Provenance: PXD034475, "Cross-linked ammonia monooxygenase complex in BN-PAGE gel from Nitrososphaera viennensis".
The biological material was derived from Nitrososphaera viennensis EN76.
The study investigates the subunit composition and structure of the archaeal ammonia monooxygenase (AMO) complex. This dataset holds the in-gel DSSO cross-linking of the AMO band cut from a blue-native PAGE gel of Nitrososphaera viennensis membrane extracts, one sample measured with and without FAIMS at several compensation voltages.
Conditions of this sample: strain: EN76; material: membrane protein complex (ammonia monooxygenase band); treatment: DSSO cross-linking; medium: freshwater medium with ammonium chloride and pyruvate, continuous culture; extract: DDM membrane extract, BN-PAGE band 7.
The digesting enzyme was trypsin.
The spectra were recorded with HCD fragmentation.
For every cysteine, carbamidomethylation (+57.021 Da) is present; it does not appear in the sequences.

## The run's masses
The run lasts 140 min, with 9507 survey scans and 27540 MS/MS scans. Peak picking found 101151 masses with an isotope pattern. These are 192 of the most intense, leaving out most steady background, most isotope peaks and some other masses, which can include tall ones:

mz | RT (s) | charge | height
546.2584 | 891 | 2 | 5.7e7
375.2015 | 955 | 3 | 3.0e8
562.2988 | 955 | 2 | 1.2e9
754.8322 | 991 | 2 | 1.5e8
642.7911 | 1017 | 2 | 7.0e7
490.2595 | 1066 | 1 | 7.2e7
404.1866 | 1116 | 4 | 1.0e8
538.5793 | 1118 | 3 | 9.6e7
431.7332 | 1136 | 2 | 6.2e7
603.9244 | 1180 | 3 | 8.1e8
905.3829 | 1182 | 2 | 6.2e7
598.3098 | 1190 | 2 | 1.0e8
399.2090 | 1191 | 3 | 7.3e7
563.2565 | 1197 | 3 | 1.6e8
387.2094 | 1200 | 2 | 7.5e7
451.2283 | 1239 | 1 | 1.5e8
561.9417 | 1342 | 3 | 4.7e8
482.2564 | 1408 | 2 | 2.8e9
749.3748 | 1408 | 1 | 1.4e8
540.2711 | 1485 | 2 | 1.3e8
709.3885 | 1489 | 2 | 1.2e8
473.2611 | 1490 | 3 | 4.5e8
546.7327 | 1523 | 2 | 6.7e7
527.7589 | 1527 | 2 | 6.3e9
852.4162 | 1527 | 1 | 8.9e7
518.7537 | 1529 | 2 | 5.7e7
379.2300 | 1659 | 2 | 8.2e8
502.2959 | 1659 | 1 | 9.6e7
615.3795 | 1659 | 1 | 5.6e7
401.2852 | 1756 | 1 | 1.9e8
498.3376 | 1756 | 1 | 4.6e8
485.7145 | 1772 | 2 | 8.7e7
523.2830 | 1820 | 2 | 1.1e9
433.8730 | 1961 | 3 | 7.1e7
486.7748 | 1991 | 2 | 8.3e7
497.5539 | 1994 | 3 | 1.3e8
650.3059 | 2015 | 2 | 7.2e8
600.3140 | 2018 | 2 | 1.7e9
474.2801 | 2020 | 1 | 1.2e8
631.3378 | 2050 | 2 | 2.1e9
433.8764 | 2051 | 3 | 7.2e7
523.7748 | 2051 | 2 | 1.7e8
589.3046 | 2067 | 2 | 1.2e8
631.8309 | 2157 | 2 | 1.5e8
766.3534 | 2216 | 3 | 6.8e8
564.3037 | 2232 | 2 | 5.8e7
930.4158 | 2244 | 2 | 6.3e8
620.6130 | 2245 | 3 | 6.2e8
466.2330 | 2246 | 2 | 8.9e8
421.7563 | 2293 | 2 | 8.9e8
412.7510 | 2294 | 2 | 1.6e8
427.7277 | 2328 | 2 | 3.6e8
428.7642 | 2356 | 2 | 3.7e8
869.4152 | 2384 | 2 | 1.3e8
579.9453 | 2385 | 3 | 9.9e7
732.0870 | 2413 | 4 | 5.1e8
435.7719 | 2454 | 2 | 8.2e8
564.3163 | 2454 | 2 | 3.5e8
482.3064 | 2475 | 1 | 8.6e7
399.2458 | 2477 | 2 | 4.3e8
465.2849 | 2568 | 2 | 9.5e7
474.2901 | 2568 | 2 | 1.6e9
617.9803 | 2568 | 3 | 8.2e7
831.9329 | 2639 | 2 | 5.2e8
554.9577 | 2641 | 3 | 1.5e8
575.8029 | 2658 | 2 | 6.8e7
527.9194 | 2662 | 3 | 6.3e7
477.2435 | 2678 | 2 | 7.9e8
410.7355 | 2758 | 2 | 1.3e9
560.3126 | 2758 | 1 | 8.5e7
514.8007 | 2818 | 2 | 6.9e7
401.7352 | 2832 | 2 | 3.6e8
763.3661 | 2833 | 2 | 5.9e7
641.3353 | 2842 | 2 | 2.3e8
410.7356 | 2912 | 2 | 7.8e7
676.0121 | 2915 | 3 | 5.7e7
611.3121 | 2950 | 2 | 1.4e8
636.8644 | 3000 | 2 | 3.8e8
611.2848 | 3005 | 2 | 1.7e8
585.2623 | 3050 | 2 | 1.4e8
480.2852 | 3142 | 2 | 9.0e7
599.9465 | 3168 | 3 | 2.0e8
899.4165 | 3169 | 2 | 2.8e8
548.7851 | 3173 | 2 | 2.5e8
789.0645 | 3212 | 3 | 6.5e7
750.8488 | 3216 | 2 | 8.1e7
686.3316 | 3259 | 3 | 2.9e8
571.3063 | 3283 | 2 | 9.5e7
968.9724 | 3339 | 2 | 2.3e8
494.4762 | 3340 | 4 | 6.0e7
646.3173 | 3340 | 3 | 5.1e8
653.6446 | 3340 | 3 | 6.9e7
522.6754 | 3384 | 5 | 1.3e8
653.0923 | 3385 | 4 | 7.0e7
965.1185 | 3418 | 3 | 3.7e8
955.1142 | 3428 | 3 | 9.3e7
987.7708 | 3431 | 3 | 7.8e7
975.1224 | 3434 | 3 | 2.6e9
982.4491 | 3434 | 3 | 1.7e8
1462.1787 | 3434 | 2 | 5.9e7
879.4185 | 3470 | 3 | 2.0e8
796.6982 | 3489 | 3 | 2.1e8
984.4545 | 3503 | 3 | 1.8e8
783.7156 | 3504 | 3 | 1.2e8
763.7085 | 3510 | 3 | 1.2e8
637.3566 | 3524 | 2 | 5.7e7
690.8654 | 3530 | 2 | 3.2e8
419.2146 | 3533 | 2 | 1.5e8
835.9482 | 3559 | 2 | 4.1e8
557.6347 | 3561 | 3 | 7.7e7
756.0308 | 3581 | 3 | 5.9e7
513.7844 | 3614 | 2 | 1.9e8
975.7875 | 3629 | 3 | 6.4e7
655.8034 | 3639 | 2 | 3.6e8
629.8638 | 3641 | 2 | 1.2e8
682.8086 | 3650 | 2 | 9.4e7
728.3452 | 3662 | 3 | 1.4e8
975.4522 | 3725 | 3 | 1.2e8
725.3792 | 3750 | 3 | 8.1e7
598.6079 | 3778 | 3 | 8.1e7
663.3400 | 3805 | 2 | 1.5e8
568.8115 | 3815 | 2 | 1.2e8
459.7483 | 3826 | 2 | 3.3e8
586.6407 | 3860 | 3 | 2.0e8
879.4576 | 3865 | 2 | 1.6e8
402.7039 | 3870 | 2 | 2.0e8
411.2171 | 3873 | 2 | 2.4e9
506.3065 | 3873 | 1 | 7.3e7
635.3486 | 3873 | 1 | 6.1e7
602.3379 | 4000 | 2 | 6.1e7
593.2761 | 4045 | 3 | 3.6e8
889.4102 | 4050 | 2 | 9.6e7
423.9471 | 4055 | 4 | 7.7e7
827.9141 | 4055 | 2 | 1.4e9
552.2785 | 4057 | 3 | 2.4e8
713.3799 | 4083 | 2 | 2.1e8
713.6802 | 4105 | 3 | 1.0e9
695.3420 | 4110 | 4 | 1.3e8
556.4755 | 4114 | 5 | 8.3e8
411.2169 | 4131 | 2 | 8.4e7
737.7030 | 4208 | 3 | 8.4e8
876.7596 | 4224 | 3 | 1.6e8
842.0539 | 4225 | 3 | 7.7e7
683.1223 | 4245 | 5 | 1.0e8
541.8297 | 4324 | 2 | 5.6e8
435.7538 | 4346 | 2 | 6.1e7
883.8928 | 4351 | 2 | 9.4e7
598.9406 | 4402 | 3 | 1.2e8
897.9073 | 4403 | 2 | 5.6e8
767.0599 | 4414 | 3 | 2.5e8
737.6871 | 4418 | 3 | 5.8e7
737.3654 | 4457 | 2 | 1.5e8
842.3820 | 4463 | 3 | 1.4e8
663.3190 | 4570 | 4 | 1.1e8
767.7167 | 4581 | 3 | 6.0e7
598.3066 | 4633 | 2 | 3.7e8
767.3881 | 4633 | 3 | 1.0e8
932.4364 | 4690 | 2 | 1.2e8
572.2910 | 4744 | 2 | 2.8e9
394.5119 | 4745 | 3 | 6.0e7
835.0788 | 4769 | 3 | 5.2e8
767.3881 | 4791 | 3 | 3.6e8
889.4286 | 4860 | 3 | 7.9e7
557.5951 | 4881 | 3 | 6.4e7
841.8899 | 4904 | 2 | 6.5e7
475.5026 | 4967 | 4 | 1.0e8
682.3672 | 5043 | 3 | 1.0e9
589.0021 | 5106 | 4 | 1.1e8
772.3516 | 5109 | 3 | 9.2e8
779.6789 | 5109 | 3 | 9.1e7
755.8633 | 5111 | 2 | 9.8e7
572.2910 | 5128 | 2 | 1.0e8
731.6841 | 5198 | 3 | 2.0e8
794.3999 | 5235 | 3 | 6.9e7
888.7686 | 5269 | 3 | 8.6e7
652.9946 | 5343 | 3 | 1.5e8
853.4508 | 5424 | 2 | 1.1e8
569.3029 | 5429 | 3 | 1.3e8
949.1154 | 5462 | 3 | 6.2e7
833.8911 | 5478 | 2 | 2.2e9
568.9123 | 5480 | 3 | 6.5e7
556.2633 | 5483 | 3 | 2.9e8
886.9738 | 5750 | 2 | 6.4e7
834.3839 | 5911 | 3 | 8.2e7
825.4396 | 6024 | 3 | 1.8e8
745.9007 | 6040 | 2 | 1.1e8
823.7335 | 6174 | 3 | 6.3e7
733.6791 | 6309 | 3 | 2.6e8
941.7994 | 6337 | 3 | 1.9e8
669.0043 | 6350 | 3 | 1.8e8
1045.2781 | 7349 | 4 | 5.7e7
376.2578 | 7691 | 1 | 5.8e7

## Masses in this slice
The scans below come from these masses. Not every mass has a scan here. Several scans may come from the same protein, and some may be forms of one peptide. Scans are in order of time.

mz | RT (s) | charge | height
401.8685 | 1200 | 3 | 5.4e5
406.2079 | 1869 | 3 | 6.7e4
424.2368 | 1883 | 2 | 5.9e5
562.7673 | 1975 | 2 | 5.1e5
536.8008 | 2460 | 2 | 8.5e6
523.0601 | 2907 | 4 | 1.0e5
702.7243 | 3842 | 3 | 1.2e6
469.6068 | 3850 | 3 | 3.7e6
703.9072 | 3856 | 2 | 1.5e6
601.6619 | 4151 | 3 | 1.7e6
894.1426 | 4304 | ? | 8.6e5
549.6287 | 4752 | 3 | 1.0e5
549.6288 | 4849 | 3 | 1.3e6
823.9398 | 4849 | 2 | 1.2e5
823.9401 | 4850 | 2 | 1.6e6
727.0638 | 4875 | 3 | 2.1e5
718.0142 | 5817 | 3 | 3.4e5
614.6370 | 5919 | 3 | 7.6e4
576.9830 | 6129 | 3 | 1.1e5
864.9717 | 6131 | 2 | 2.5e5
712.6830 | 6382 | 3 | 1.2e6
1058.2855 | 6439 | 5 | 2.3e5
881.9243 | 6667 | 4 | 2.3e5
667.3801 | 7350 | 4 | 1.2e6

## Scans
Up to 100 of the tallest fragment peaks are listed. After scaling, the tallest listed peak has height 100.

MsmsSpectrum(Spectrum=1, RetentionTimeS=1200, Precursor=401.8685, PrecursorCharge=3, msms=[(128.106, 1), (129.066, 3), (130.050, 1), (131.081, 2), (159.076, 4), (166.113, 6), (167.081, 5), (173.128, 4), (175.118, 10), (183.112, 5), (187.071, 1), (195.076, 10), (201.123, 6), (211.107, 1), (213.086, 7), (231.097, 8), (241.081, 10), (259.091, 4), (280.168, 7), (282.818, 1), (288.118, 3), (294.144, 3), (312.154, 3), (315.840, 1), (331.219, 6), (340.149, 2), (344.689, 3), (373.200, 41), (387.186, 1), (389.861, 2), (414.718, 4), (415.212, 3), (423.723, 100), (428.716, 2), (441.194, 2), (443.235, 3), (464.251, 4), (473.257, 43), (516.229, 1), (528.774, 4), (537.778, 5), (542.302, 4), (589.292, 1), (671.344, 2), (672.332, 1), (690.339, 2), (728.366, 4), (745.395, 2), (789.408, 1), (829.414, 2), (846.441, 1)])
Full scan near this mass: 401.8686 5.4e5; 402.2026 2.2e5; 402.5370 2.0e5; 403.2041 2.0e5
Peak annotations:
ion	m/z
int(TG-CO)	131.081
int(TG)	159.076
y2 2+	166.113
int(VT-CO)	173.128
y1	175.118
int(VT-H2O)	183.112
int(GE)	187.071
int(VT)	201.123
a2	231.097
b2-H2O	241.081
b2	259.091
y4 2+	280.168
y7 3+	282.818
int(TGE)	288.118
y8 3+	315.840
y2	331.219
b3-H2O	340.149
y5 2+	344.689
y6 2+	373.200
int(EVTG)	387.186
y7-H2O 2+	414.718
y7-NH3 2+	415.212
y7 2+	423.723
b4-H2O	441.194
y3-NH3	443.235
y8-H2O 2+	464.251
y8 2+	473.257
b5	516.229
y9-H2O 2+	528.774
y9 2+	537.778
y4-NH3	542.302
y5-NH3	671.344
y6-NH3	728.366
y6	745.395
y7-NH3	829.414
y7	846.441
Top hit: EEVTGEVERR
Probability: 99%
Alternatives: none in contention
Protein: AAA family ATPase, CDC48 subfamily protein (cdc48-6, A0A060HU21)

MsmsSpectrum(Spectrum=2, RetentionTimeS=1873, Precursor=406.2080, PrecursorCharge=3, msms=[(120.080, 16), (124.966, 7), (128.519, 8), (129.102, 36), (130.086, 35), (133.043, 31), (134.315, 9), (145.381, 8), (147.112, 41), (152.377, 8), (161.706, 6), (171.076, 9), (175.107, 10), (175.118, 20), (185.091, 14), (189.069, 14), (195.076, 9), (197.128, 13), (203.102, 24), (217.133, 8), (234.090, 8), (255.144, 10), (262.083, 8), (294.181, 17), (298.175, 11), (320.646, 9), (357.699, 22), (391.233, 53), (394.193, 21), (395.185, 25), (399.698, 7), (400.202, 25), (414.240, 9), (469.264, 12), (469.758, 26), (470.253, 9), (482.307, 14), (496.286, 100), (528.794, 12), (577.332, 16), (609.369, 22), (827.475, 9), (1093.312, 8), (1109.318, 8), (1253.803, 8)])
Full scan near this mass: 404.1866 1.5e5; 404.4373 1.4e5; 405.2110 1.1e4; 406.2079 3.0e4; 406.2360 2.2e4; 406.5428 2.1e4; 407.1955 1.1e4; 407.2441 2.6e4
Peak annotations:
ion	m/z
Imm-F	120.080
y1-H2O	129.102
y1-NH3	130.086
a1	133.043
y1	147.112
int(VP)	197.128
a2	234.090
b2	262.083
y2	294.181
b5 2+	320.646
y6 2+	357.699
y3	391.233
parent-H2O 3+	400.202
y7 2+	414.240
y8-H2O 2+	469.264
y8-NH3 2+	469.758
y9 2+	528.794
y5	577.332
y7	827.475
Top hit: CTQLHSVPFK
Probability: 99%
Alternatives: none in contention
Protein: Small ribosomal subunit protein uS5 (rps5p, A0A060HQ02)

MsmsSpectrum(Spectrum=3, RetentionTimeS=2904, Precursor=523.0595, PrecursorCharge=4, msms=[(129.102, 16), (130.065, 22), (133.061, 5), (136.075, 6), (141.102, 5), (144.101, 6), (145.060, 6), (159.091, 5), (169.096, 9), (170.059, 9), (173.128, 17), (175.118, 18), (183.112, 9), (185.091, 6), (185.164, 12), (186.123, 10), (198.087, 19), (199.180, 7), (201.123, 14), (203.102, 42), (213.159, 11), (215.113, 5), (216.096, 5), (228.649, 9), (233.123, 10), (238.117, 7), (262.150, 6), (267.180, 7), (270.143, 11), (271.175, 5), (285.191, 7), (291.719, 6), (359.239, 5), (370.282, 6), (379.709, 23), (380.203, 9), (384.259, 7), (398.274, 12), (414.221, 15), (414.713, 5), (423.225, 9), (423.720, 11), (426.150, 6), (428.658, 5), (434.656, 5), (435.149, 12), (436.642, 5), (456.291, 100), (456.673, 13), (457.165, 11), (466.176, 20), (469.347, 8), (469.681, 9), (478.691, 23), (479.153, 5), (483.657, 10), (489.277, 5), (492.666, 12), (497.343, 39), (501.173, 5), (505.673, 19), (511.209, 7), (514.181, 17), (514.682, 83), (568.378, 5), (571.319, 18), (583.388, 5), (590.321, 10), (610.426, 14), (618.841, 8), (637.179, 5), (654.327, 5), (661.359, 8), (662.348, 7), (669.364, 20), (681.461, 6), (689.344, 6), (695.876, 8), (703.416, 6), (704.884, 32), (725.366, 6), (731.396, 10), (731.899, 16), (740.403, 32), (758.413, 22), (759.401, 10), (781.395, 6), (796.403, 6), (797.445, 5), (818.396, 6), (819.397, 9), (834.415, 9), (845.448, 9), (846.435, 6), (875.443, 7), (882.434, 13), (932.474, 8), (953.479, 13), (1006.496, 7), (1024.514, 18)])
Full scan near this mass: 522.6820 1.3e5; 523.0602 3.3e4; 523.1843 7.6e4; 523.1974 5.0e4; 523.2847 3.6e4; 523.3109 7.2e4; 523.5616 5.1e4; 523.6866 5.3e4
Peak annotations:
ion	m/z
b2-NH3	169.096
y1	175.118
b2	186.123
y4 2+	228.649
b3-H2O	267.180
y2-NH3	271.175
b3	285.191
y3	359.239
a4	370.282
b4	398.274
y4	456.291
a5	469.347
b5	497.343
y5	571.319
b6	610.426
y11 2+	618.841
y12 2+	669.364
b7	681.461
y13-H2O 2+	695.876
b14 2+	703.416
y13 2+	704.884
y14-H2O 2+	731.396
y14-H2O 2+ isotope	731.899
y14 2+	740.403
Top hit: GKVIVIAATNRPNAIDPALR
Probability: 99%
Alternatives: none in contention
Protein: AAA family ATPase, CDC48 subfamily protein (cdc48-6, A0A060HU21)

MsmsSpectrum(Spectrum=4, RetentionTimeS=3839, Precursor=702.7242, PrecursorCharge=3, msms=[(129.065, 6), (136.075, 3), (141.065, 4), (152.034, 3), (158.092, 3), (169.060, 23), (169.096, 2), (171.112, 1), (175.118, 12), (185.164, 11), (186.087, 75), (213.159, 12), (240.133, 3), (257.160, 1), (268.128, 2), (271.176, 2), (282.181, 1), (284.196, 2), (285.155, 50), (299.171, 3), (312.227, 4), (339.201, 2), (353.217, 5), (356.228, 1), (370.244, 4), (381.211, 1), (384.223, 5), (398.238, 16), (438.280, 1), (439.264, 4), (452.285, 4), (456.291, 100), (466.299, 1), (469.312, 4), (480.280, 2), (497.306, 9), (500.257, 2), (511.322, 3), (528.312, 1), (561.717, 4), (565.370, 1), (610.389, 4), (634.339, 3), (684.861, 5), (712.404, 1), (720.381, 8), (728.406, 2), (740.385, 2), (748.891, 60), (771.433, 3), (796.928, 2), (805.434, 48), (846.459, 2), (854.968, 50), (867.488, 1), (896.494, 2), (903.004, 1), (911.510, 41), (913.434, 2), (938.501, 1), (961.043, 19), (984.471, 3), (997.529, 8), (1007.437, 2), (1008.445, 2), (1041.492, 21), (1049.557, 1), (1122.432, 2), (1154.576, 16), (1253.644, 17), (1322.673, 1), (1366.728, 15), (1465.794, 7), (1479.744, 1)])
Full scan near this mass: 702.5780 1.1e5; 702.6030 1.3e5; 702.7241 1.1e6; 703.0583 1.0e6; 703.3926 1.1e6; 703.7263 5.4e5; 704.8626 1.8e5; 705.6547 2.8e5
Peak annotations:
ion	m/z
int(GA)	129.065
a2	158.092
b2-NH3	169.060
int(PA)	169.096
int(LG)	171.112
y1	175.118
int(VI-CO)	185.164
b2	186.087
int(VI)	213.159
a3	257.160
b3-NH3	268.128
y2-NH3	271.176
int(PAL)	282.181
b3	285.155
int(VIV)	312.227
a4	370.244
b4-NH3	381.211
b4	398.238
y4-H2O	438.280
y4-NH3	439.264
y4	456.291
a5	469.312
b5-NH3	480.280
b5	497.306
b6	610.389
y11 2+	634.339
y12 2+	684.861
y13 2+	720.381
y14-NH3 2+	740.385
y14 2+	748.891
y7	771.433
y15 2+	805.434
y16-NH3 2+	846.459
y16 2+	854.968
y17-NH3 2+	903.004
y17 2+	911.510
y18 2+	961.043
y9	997.529
y14-NH3	1479.744
Top hit: GQVIVLGATNRPESLDPALR
Probability: 99%
Alternatives: none in contention
Protein: a variant or close relative of AAA family ATPase, CDC48 subfamily protein (cdc48-6, A0A060HU21)

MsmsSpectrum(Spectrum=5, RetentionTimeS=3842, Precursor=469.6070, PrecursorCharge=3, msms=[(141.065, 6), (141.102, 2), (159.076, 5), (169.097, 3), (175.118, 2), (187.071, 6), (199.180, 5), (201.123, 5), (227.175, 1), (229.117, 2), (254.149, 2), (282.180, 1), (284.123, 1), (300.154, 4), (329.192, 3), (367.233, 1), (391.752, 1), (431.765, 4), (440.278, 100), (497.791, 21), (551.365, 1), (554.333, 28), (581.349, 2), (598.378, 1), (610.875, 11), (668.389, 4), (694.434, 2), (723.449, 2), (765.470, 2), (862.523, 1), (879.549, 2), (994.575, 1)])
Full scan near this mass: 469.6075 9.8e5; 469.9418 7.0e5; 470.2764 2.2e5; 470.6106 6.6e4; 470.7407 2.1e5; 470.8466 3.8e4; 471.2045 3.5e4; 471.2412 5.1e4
Peak annotations:
ion	m/z
int(PA-CO)	141.102
a2	159.076
int(PA)	169.097
y1	175.118
b2	187.071
int(II-CO)	199.180
int(DI-CO)	201.123
int(II)	227.175
int(DI)	229.117
int(PAL)	282.180
int(DPA)	284.123
b3	300.154
y3	329.192
y7 2+	391.752
y8-NH3 2+	431.765
y8 2+	440.278
y9 2+	497.791
int(PALLR)	551.365
y10 2+	554.333
y5-NH3	581.349
y5	598.378
y11 2+	610.875
y12 2+	668.389
y6-NH3	694.434
y7-NH3	765.470
y8-NH3	862.523
y8	879.549
y9	994.575
Top hit: ADIIDPALLRPGR
Probability: 99%
Alternatives: none in contention
Protein: AAA family ATPase, CDC48 subfamily protein (cdc48-6, A0A060HU21)

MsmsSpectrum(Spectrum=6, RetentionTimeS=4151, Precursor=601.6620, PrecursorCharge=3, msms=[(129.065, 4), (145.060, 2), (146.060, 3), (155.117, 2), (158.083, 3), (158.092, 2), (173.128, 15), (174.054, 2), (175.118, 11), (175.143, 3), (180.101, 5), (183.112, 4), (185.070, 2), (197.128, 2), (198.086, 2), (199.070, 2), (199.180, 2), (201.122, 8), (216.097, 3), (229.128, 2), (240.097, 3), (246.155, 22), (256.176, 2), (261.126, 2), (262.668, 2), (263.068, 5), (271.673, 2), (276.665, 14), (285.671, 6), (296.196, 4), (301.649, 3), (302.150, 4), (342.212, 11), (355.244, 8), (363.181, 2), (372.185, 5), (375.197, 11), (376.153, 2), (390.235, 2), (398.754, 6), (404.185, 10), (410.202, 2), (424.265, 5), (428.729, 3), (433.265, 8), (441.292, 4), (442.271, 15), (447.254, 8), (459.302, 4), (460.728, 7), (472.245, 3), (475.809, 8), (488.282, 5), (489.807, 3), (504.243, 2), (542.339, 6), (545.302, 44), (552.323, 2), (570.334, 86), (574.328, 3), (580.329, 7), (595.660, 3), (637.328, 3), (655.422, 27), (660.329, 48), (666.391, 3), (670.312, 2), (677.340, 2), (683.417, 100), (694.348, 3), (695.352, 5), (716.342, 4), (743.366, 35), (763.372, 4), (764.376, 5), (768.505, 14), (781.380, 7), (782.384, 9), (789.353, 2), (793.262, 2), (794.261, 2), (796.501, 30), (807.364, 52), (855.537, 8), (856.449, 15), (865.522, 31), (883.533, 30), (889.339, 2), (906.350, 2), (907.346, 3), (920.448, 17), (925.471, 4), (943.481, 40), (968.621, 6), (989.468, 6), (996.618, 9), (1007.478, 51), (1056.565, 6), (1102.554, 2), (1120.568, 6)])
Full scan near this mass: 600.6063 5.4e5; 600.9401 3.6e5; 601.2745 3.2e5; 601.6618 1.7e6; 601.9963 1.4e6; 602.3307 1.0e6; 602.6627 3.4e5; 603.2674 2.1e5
Peak annotations:
ion	m/z
y1-NH3	158.092
int(LS-CO)	173.128
y1	175.118
int(LS-H2O)	183.112
int(SQ-H2O)	198.086
int(LS)	201.122
int(SQ)	216.097
y2-NH3	229.128
y2	246.155
b2	256.176
int(LM[Oxidation])	261.126
int(M[Oxidation]D)	263.068
b5-H2O 2+	276.665
b5 2+	285.671
b6 2+	342.212
b3	355.244
y7-CH4SO 2+	372.185
y3	375.197
int(LM[Oxidation]D)	376.153
b7 2+	398.754
y7 2+	404.185
b4-H2O	424.265
y8-CH4SO 2+	428.729
b8-H2O 2+	433.265
b4	442.271
y8 2+	460.728
y9-CH4SO 2+	472.245
y4	488.282
b9-H2O 2+	489.807
y9 2+	504.243
a5	542.339
y5	545.302
b5-H2O	552.323
b5	570.334
parent-CH4SO 3+	580.329
parent-H2O 3+	595.660
a6	655.422
y6	660.329
b6-NH3	666.391
b6	683.417
y7-CH4SO	743.366
a7	768.505
y7-H2O	789.353
b7	796.501
y7	807.364
a8	855.537
y8-CH4SO	856.449
b8-H2O	865.522
b8	883.533
y8	920.448
y9-CH4SO	943.481
a9	968.621
y9-H2O	989.468
b9	996.618
y9	1007.478
y10-CH4SO	1056.565
y10-H2O	1102.554
y10	1120.568
Top hit: RVVSQLLSLM[Oxidation]DGLEAR
Probability: 99%
Alternatives: none in contention
Protein: AAA family ATPase, CDC48 subfamily protein (cdc48-6, A0A060HU21)

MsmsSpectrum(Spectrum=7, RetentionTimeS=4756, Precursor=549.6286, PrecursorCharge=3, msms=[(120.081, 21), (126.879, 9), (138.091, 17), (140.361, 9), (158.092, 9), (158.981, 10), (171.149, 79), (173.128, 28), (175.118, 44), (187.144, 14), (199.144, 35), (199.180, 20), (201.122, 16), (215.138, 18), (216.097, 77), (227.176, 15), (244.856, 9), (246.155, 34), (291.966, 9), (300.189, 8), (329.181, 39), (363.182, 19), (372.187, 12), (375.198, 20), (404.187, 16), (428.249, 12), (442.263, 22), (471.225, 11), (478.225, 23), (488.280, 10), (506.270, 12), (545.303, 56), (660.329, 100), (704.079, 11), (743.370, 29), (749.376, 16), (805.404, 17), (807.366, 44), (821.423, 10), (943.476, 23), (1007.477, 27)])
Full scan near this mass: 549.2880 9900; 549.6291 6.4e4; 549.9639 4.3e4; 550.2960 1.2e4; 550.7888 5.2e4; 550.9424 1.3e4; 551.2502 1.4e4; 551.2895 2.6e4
Against scan 6, the neutral mass is about 156.10 Da lighter. Shared peaks include scan 6's y2, y3, y4, y5, y6, y7, y7 2+ and y9. Shifted by that mass: scan 6's b3 to 199.144 (b2 here).
Peak annotations:
ion	m/z
y1-NH3	158.092
a2	171.149
int(LS-CO)	173.128
y1	175.118
b2	199.144
int(LL-CO)	199.180
int(LS)	201.122
int(SQ)	216.097
int(LL)	227.176
y2	246.155
int(SQL)	329.181
y7-CH4SO 2+	372.187
y3	375.198
y7 2+	404.187
int(VSQL)	428.249
int(SQLL)	442.263
y4	488.280
y5	545.303
y6	660.329
y7-CH4SO	743.370
y7	807.366
y9-CH4SO	943.476
y9	1007.477
Top hit: VVSQLLSLM[Oxidation]DGLEAR
Probability: 99%
Alternatives: none in contention
Protein: AAA family ATPase, CDC48 subfamily protein (cdc48-6, A0A060HU21)

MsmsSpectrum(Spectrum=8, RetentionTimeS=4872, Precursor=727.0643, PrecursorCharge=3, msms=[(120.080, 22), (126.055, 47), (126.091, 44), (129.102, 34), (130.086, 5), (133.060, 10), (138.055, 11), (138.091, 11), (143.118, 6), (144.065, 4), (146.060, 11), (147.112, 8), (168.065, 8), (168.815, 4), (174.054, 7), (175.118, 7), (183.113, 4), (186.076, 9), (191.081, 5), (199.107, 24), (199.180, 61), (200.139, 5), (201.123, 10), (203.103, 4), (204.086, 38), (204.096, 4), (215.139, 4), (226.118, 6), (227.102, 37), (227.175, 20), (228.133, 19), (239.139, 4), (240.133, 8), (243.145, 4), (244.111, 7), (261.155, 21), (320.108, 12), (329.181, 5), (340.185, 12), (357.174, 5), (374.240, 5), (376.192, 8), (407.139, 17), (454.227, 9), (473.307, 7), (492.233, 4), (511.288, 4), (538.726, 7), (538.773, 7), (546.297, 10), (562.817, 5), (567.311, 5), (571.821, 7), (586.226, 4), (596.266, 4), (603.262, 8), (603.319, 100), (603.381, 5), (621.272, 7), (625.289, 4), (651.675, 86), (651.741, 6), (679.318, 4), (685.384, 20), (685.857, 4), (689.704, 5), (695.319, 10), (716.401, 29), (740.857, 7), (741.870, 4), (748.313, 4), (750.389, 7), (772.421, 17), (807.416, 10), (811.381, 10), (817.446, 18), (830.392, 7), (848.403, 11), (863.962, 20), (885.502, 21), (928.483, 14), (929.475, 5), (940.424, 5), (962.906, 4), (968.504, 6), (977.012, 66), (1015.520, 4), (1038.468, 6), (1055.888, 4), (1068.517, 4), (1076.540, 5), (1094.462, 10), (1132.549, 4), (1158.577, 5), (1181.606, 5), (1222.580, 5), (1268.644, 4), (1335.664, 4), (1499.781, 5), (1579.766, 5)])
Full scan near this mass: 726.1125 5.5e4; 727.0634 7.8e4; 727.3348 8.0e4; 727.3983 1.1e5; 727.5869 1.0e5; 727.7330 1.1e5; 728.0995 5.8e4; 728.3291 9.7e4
Peak annotations:
ion	m/z
y1-H2O	129.102
y1-NH3	130.086
y1	147.112
a2	199.180
b2	227.175
y2-H2O	243.145
y2	261.155
int(LPE)	340.185
int(ELN)	357.174
y3	374.240
int(PELN)	454.227
y4	473.307
y10-H2O 2+	562.817
int(PELNL)	567.311
y10 2+	571.821
y17 3+	651.675
y6	685.384
y13 2+	750.389
y7	772.421
y14 2+	807.416
y15 2+	863.962
y8	885.502
y16 2+	928.483
y17-NH3 2+	968.504
y17 2+	977.012
y13	1499.781
Top hit: LLPELNLEDEKLSPDVLNK
Probability: 99%
Alternatives: none in contention
Protein: AAA family ATPase, CDC48 subfamily protein (cdc48-6, A0A060HU21)

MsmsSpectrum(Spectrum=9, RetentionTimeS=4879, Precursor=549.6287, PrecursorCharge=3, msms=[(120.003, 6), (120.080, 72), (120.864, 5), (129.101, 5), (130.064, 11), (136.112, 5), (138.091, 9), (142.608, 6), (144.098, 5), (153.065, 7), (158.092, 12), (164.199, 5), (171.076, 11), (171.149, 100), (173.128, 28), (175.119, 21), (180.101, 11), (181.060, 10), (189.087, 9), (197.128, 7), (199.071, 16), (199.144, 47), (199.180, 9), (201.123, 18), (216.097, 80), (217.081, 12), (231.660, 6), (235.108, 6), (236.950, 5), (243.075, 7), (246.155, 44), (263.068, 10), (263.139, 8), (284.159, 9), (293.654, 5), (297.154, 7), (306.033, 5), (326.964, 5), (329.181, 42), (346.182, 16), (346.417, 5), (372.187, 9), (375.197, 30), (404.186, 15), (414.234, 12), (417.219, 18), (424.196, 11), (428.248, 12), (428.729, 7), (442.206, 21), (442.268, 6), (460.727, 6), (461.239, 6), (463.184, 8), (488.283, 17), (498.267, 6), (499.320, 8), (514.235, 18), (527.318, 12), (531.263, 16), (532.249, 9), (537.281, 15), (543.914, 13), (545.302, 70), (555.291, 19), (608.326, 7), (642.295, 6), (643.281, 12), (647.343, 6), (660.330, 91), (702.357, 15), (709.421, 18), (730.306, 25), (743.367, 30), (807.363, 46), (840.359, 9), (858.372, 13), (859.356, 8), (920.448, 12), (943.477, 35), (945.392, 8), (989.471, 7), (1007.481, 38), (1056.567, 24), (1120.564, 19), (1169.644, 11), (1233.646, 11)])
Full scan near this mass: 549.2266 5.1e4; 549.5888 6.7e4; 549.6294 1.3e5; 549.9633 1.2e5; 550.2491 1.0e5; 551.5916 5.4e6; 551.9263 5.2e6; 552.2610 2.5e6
The same precursor as scan 7, but 2 min later. Shared peaks include scan 7's y2, y3, y4, y5, y6, y7, y7 2+ and y9.
Peak annotations:
ion	m/z
y1-NH3	158.092
a2	171.149
int(LS-CO)	173.128
y1	175.119
b2	199.144
int(LS)	201.123
int(SQ)	216.097
y2	246.155
int(M[Oxidation]D)	263.068
int(SQL)	329.181
y7-CH4SO 2+	372.187
y3	375.197
y7 2+	404.186
b4	414.234
int(VSQL)	428.248
y8-CH4SO 2+	428.729
int(SQLL)	442.268
y8 2+	460.727
int(LSLM[Oxidation])	461.239
int(SLM[Oxidation]D)	463.184
y4	488.283
a5	499.320
b5	527.318
y5	545.302
y11-H2O 2+	608.326
y6	660.330
b7-H2O	709.421
y7-CH4SO	743.367
y7	807.363
y8	920.448
y9-CH4SO	943.477
y9-H2O	989.471
y9	1007.481
y10-CH4SO	1056.567
y10	1120.564
y11-CH4SO	1169.644
y11	1233.646
Top hit: VVSQLLSLM[Oxidation]DGLEAR
Probability: 99%
Alternatives: none in contention
Protein: AAA family ATPase, CDC48 subfamily protein (cdc48-6, A0A060HU21)

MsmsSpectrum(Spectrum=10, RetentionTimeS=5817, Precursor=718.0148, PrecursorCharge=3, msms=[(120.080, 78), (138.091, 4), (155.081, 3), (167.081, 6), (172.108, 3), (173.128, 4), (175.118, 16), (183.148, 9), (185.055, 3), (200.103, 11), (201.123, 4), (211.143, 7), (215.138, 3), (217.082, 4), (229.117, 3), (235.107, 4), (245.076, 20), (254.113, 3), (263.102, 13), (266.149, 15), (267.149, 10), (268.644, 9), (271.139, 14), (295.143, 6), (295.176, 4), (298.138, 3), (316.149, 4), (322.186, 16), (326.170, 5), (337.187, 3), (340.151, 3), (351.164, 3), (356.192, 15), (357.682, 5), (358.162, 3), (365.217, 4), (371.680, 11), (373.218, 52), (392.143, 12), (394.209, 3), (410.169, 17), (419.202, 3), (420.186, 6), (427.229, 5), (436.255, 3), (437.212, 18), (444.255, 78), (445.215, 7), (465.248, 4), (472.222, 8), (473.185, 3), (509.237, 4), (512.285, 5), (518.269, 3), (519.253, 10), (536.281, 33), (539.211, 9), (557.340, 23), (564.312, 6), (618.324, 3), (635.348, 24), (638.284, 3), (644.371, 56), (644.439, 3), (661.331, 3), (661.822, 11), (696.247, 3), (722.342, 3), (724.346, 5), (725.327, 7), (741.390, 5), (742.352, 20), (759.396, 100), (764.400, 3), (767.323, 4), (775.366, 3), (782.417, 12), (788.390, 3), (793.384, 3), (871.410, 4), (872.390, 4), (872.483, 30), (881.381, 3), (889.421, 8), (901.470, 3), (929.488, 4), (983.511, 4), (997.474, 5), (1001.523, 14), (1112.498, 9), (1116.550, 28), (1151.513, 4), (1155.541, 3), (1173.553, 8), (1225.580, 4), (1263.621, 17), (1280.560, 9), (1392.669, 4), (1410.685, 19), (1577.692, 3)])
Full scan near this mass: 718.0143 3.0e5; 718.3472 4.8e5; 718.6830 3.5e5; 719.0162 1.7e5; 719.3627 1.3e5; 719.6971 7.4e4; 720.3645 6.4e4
Peak annotations:
ion	m/z
Imm-F	120.080
a2	172.108
int(SI-CO)	173.128
y1	175.118
b2	200.103
int(SI)	201.123
int(DE-CO)	217.082
int(ID)	229.117
int(FD-CO)	235.107
int(DE)	245.076
b3-NH3	254.113
int(FD)	263.102
int(FF-CO)	267.149
b3	271.139
int(FF)	295.143
int(IDS-H2O)	298.138
int(IDS)	316.149
int(DEI-H2O)	340.151
y3-NH3	356.192
int(DEI)	358.162
y3	373.218
int(FDE)	392.143
int(VFF)	394.209
int(FFD)	410.169
y4-NH3	427.229
y4	444.255
int(P[Oxidation]CVV)	472.222
int(DEID)	473.185
int(VFFD)	509.237
int(FFDE)	539.211
y5	557.340
y6	644.371
b7-H2O	724.346
b7-NH3	725.327
y7-H2O	741.390
b7	742.352
y7	759.396
b8-H2O	871.410
b8-NH3	872.390
y8	872.483
b8	889.421
y9-H2O	983.511
y9	1001.523
y10	1116.550
b10	1151.513
y11	1263.621
b11	1280.560
y12-H2O	1392.669
y12	1410.685
b14-H2O	1577.692
Top hit: QAAP[Oxidation]CVVFFDEIDSIAPTR
Probability: 55%
Alternatives: none in contention
Protein: AAA family ATPase, CDC48 subfamily protein (cdc48-6, A0A060HU21), if the peptide is right

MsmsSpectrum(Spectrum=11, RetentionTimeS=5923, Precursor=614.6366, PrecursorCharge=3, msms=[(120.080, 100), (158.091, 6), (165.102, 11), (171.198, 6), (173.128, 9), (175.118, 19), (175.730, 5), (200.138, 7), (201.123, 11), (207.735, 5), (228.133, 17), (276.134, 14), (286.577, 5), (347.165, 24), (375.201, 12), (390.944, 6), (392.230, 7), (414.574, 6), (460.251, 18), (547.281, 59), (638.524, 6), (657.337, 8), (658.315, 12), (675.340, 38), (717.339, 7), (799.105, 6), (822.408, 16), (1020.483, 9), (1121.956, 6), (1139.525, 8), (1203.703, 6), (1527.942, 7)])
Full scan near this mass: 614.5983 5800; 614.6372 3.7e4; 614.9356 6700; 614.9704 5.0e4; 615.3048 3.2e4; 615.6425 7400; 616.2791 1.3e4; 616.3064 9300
Peak annotations:
ion	m/z
Imm-F	120.080
y1-NH3	158.091
int(SL-CO)	173.128
y1	175.118
a2	200.138
int(SL)	201.123
b2	228.133
int(FQ)	276.134
y3	347.165
b3	375.201
y4	460.251
y5	547.281
y6-NH3	658.315
y6	675.340
y7	822.408
y10	1139.525
Top hit: LNFQSLTDTFQSLGDR
Probability: 99%
Alternatives: none in contention
Protein: Uncharacterized protein (NVIE_017060, A0A060HHA4)

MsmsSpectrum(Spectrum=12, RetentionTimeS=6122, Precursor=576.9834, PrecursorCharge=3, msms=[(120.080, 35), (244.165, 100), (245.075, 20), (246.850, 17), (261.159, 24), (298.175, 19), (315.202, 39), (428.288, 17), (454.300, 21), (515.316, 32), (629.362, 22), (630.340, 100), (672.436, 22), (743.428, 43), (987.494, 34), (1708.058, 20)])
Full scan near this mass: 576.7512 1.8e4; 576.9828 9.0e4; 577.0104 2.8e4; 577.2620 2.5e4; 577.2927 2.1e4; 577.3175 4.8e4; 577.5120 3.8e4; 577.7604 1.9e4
Peak annotations:
ion	m/z
Imm-F	120.080
y2	244.165
int(DE)	245.075
int(IF)	261.159
y3-NH3	298.175
y3	315.202
y4	428.288
y5	515.316
b6	629.362
y6	630.340
y7	743.428
y9	987.494
Top hit: APSIIFIDEIDSIAPK
Probability: 95%
Alternatives: none in contention
Protein: AAA family ATPase, CDC48 subfamily protein (cdc48-6, A0A060HU21)

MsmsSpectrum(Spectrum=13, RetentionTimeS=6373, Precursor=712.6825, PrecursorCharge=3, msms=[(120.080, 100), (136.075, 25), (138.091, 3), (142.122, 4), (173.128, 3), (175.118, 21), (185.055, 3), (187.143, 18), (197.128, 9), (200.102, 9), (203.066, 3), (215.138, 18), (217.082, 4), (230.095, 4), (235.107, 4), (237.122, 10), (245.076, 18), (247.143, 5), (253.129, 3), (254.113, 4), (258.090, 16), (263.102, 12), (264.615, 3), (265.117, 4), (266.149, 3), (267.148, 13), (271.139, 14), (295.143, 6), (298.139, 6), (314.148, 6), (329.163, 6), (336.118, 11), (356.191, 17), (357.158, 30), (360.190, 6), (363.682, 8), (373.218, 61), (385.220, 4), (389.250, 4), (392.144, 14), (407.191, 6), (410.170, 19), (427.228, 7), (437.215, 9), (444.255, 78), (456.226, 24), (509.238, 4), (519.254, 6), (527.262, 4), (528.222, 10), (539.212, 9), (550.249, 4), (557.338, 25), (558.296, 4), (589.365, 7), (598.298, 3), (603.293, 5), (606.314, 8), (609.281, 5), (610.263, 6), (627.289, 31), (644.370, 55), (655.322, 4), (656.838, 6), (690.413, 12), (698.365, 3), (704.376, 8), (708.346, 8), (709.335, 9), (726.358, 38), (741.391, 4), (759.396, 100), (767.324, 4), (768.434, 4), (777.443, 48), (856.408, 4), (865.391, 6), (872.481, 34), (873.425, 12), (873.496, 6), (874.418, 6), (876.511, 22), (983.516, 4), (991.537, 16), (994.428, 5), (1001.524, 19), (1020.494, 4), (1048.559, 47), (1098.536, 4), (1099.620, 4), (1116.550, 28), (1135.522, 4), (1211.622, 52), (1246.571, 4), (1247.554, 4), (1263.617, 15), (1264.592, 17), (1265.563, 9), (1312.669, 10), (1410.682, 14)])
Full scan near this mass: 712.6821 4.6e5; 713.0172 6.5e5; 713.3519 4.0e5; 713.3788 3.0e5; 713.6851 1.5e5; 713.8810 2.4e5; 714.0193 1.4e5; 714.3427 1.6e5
Peak annotations:
ion	m/z
Imm-F	120.080
y1	175.118
int(DS-H2O)	185.055
b2	200.102
int(DS)	203.066
int(DE-CO)	217.082
int(PC-CO)	230.095
int(FD-CO)	235.107
int(DE)	245.076
int(VF)	247.143
b3-H2O	253.129
b3-NH3	254.113
int(PC)	258.090
int(FD)	263.102
int(FF-CO)	267.148
b3	271.139
int(FF)	295.143
y3-NH3	356.191
int(PCV)	357.158
y3	373.218
int(FDE)	392.144
int(FFD)	410.170
y4-NH3	427.228
y4	444.255
int(PCVV)	456.226
int(VFFD)	509.238
b5	528.222
int(FFDE)	539.212
y5	557.338
int(PCVVF)	603.293
b6-H2O	609.281
b6-NH3	610.263
b6	627.289
y6	644.370
a7	698.365
b7-H2O	708.346
b7-NH3	709.335
b7	726.358
y7-H2O	741.391
y7	759.396
y8	872.481
b8	873.425
y9-H2O	983.516
y9	1001.524
b9	1020.494
y10-H2O	1098.536
y10	1116.550
b10	1135.522
y11	1263.617
y12	1410.682
Top hit: QAAPCVVFFDEIDSIAPTR
Probability: 99%
Alternatives: none in contention
Protein: AAA family ATPase, CDC48 subfamily protein (cdc48-6, A0A060HU21)

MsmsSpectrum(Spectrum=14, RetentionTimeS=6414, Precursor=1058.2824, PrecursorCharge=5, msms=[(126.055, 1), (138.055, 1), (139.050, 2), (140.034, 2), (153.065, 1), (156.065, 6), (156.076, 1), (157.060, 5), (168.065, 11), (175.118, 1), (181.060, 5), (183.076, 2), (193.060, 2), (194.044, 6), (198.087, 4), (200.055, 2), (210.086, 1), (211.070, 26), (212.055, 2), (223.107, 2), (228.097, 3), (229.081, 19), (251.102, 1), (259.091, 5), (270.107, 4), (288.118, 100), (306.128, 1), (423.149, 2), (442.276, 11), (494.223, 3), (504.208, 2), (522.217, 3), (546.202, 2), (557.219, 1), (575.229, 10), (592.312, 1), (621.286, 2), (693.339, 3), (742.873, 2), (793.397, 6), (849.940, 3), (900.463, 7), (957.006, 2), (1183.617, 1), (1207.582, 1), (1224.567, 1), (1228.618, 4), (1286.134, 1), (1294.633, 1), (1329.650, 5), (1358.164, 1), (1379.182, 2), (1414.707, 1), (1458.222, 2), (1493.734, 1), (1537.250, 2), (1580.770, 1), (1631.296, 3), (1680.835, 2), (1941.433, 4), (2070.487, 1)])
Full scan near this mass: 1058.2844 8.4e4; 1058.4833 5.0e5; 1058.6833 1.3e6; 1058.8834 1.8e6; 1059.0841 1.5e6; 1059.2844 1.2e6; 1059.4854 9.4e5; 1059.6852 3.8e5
Peak annotations: none
Top hit: not identified

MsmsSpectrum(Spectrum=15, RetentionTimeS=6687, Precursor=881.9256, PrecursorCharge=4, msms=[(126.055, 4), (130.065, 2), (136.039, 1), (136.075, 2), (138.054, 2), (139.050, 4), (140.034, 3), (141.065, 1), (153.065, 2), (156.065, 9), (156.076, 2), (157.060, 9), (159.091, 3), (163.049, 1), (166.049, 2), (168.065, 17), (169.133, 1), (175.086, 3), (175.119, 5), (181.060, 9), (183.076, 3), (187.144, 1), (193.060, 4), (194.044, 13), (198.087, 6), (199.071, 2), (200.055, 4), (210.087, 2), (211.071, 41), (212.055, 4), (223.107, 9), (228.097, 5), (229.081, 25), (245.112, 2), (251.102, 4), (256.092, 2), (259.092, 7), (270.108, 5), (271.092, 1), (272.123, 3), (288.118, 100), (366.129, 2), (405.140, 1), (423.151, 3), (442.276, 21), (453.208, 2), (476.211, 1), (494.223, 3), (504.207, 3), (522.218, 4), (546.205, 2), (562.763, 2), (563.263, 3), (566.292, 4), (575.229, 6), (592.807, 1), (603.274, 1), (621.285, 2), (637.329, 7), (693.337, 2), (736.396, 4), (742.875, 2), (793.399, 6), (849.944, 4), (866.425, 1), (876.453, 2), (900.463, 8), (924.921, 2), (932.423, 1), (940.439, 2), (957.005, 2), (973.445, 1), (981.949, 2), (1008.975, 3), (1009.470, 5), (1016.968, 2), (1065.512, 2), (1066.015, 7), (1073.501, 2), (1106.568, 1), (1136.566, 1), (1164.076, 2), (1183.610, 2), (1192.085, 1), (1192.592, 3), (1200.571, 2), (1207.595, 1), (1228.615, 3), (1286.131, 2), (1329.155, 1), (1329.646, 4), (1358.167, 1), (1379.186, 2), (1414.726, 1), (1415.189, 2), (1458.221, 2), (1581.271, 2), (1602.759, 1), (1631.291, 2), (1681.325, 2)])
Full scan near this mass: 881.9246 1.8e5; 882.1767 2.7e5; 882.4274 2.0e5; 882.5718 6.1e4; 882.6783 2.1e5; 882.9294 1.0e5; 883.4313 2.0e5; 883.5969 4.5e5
Peak annotations: none
Top hit: not identified

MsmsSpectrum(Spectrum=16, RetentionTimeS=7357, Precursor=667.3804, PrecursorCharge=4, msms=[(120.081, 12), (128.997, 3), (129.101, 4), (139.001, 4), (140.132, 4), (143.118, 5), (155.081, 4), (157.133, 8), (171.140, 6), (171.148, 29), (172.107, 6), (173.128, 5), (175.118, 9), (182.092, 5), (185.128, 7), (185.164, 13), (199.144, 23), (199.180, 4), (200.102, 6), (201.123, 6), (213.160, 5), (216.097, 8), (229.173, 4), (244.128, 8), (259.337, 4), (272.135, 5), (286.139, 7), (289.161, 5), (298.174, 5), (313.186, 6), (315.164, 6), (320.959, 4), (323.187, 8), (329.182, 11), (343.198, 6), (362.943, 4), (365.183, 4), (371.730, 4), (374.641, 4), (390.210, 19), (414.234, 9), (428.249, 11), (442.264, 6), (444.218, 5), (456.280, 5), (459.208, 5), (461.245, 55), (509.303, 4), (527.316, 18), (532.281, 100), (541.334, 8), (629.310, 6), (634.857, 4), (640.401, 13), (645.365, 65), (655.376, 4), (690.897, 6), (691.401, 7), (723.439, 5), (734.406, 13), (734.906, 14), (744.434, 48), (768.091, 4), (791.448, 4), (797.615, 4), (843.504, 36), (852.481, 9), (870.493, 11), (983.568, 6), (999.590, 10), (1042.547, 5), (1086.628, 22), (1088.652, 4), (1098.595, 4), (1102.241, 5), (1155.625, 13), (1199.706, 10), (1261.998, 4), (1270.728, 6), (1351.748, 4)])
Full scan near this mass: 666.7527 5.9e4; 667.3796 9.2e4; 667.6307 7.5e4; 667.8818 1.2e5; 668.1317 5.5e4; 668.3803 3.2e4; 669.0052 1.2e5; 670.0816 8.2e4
Peak annotations:
ion	m/z
int(AL-CO)	157.133
a2	171.148
int(QA-CO)	172.107
int(LS-CO)	173.128
y1	175.118
int(AL)	185.128
int(VI-CO)	185.164
b2	199.144
int(QA)	200.102
int(LS)	201.123
int(VI)	213.160
int(SQ)	216.097
int(SGV)	244.128
y2-NH3	272.135
int(LDG)	286.139
y2	289.161
int(IQA)	313.186
int(VSQ)	315.164
y6 2+	323.187
int(SQL)	329.182
int(SGVV)	343.198
y3	390.210
b4	414.234
int(VSQL)	428.249
int(SQLL)	442.264
y4-NH3	444.218
int(QLLT)	456.280
int(TELD)	459.208
y4	461.245
b5-H2O	509.303
b5	527.316
y5	532.281
b6	640.401
y6	645.365
y14-H2O 2+	690.897
y14-H2O 2+ isotope	691.401
b7-H2O	723.439
y7	744.434
y8	843.504
b8-H2O	852.481
b8	870.493
b9	983.568
y10	999.590
y11	1086.628
b10	1098.595
b11	1155.625
y12	1199.706
Top hit: VVSQLLTELDGIQALSGVVVIAATNR
Probability: 99%
Alternatives: none in contention
Protein: AAA family ATPase, CDC48 subfamily protein (cdc48-6, A0A060HU21)

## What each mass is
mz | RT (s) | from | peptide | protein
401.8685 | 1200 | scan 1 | EEVTGEVERR | cdc48-6
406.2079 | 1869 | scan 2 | CTQLHSVPFK | rps5p
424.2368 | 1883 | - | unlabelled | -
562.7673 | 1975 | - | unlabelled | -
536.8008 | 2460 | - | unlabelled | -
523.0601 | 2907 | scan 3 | GKVIVIAATNRPNAIDPALR | cdc48-6
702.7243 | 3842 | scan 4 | GQVIVLGATNRPESLDPALR | a variant or close relative of cdc48-6
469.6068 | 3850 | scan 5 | ADIIDPALLRPGR | cdc48-6
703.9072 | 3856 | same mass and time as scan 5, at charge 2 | ADIIDPALLRPGR | cdc48-6
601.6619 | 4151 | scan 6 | RVVSQLLSLM[Oxidation]DGLEAR | cdc48-6
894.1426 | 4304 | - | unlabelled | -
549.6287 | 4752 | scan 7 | VVSQLLSLM[Oxidation]DGLEAR | cdc48-6
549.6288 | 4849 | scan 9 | VVSQLLSLM[Oxidation]DGLEAR | cdc48-6
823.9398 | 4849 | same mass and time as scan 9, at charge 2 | VVSQLLSLM[Oxidation]DGLEAR | cdc48-6
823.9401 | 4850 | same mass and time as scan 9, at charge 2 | VVSQLLSLM[Oxidation]DGLEAR | cdc48-6
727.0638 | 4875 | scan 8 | LLPELNLEDEKLSPDVLNK | cdc48-6
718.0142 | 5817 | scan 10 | QAAP[Oxidation]CVVFFDEIDSIAPTR (uncertain) | cdc48-6, if the peptide is right
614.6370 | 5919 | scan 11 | LNFQSLTDTFQSLGDR | Uncharacterized protein (A0A060HHA4)
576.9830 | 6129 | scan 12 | APSIIFIDEIDSIAPK | cdc48-6
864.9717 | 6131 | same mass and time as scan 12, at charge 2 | APSIIFIDEIDSIAPK | cdc48-6
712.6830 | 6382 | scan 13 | QAAPCVVFFDEIDSIAPTR | cdc48-6
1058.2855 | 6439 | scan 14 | unlabelled | -
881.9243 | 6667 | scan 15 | unlabelled | -
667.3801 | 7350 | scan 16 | VVSQLLTELDGIQALSGVVVIAATNR | cdc48-6

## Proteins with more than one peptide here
- Scans 1, 3, 4, 5, 6, 7, 8, 9, 12, 13 and 16: 10 peptides of AAA family ATPase, CDC48 subfamily protein (cdc48-6, A0A060HU21) or of its close relatives. Scan 10 may belong here too.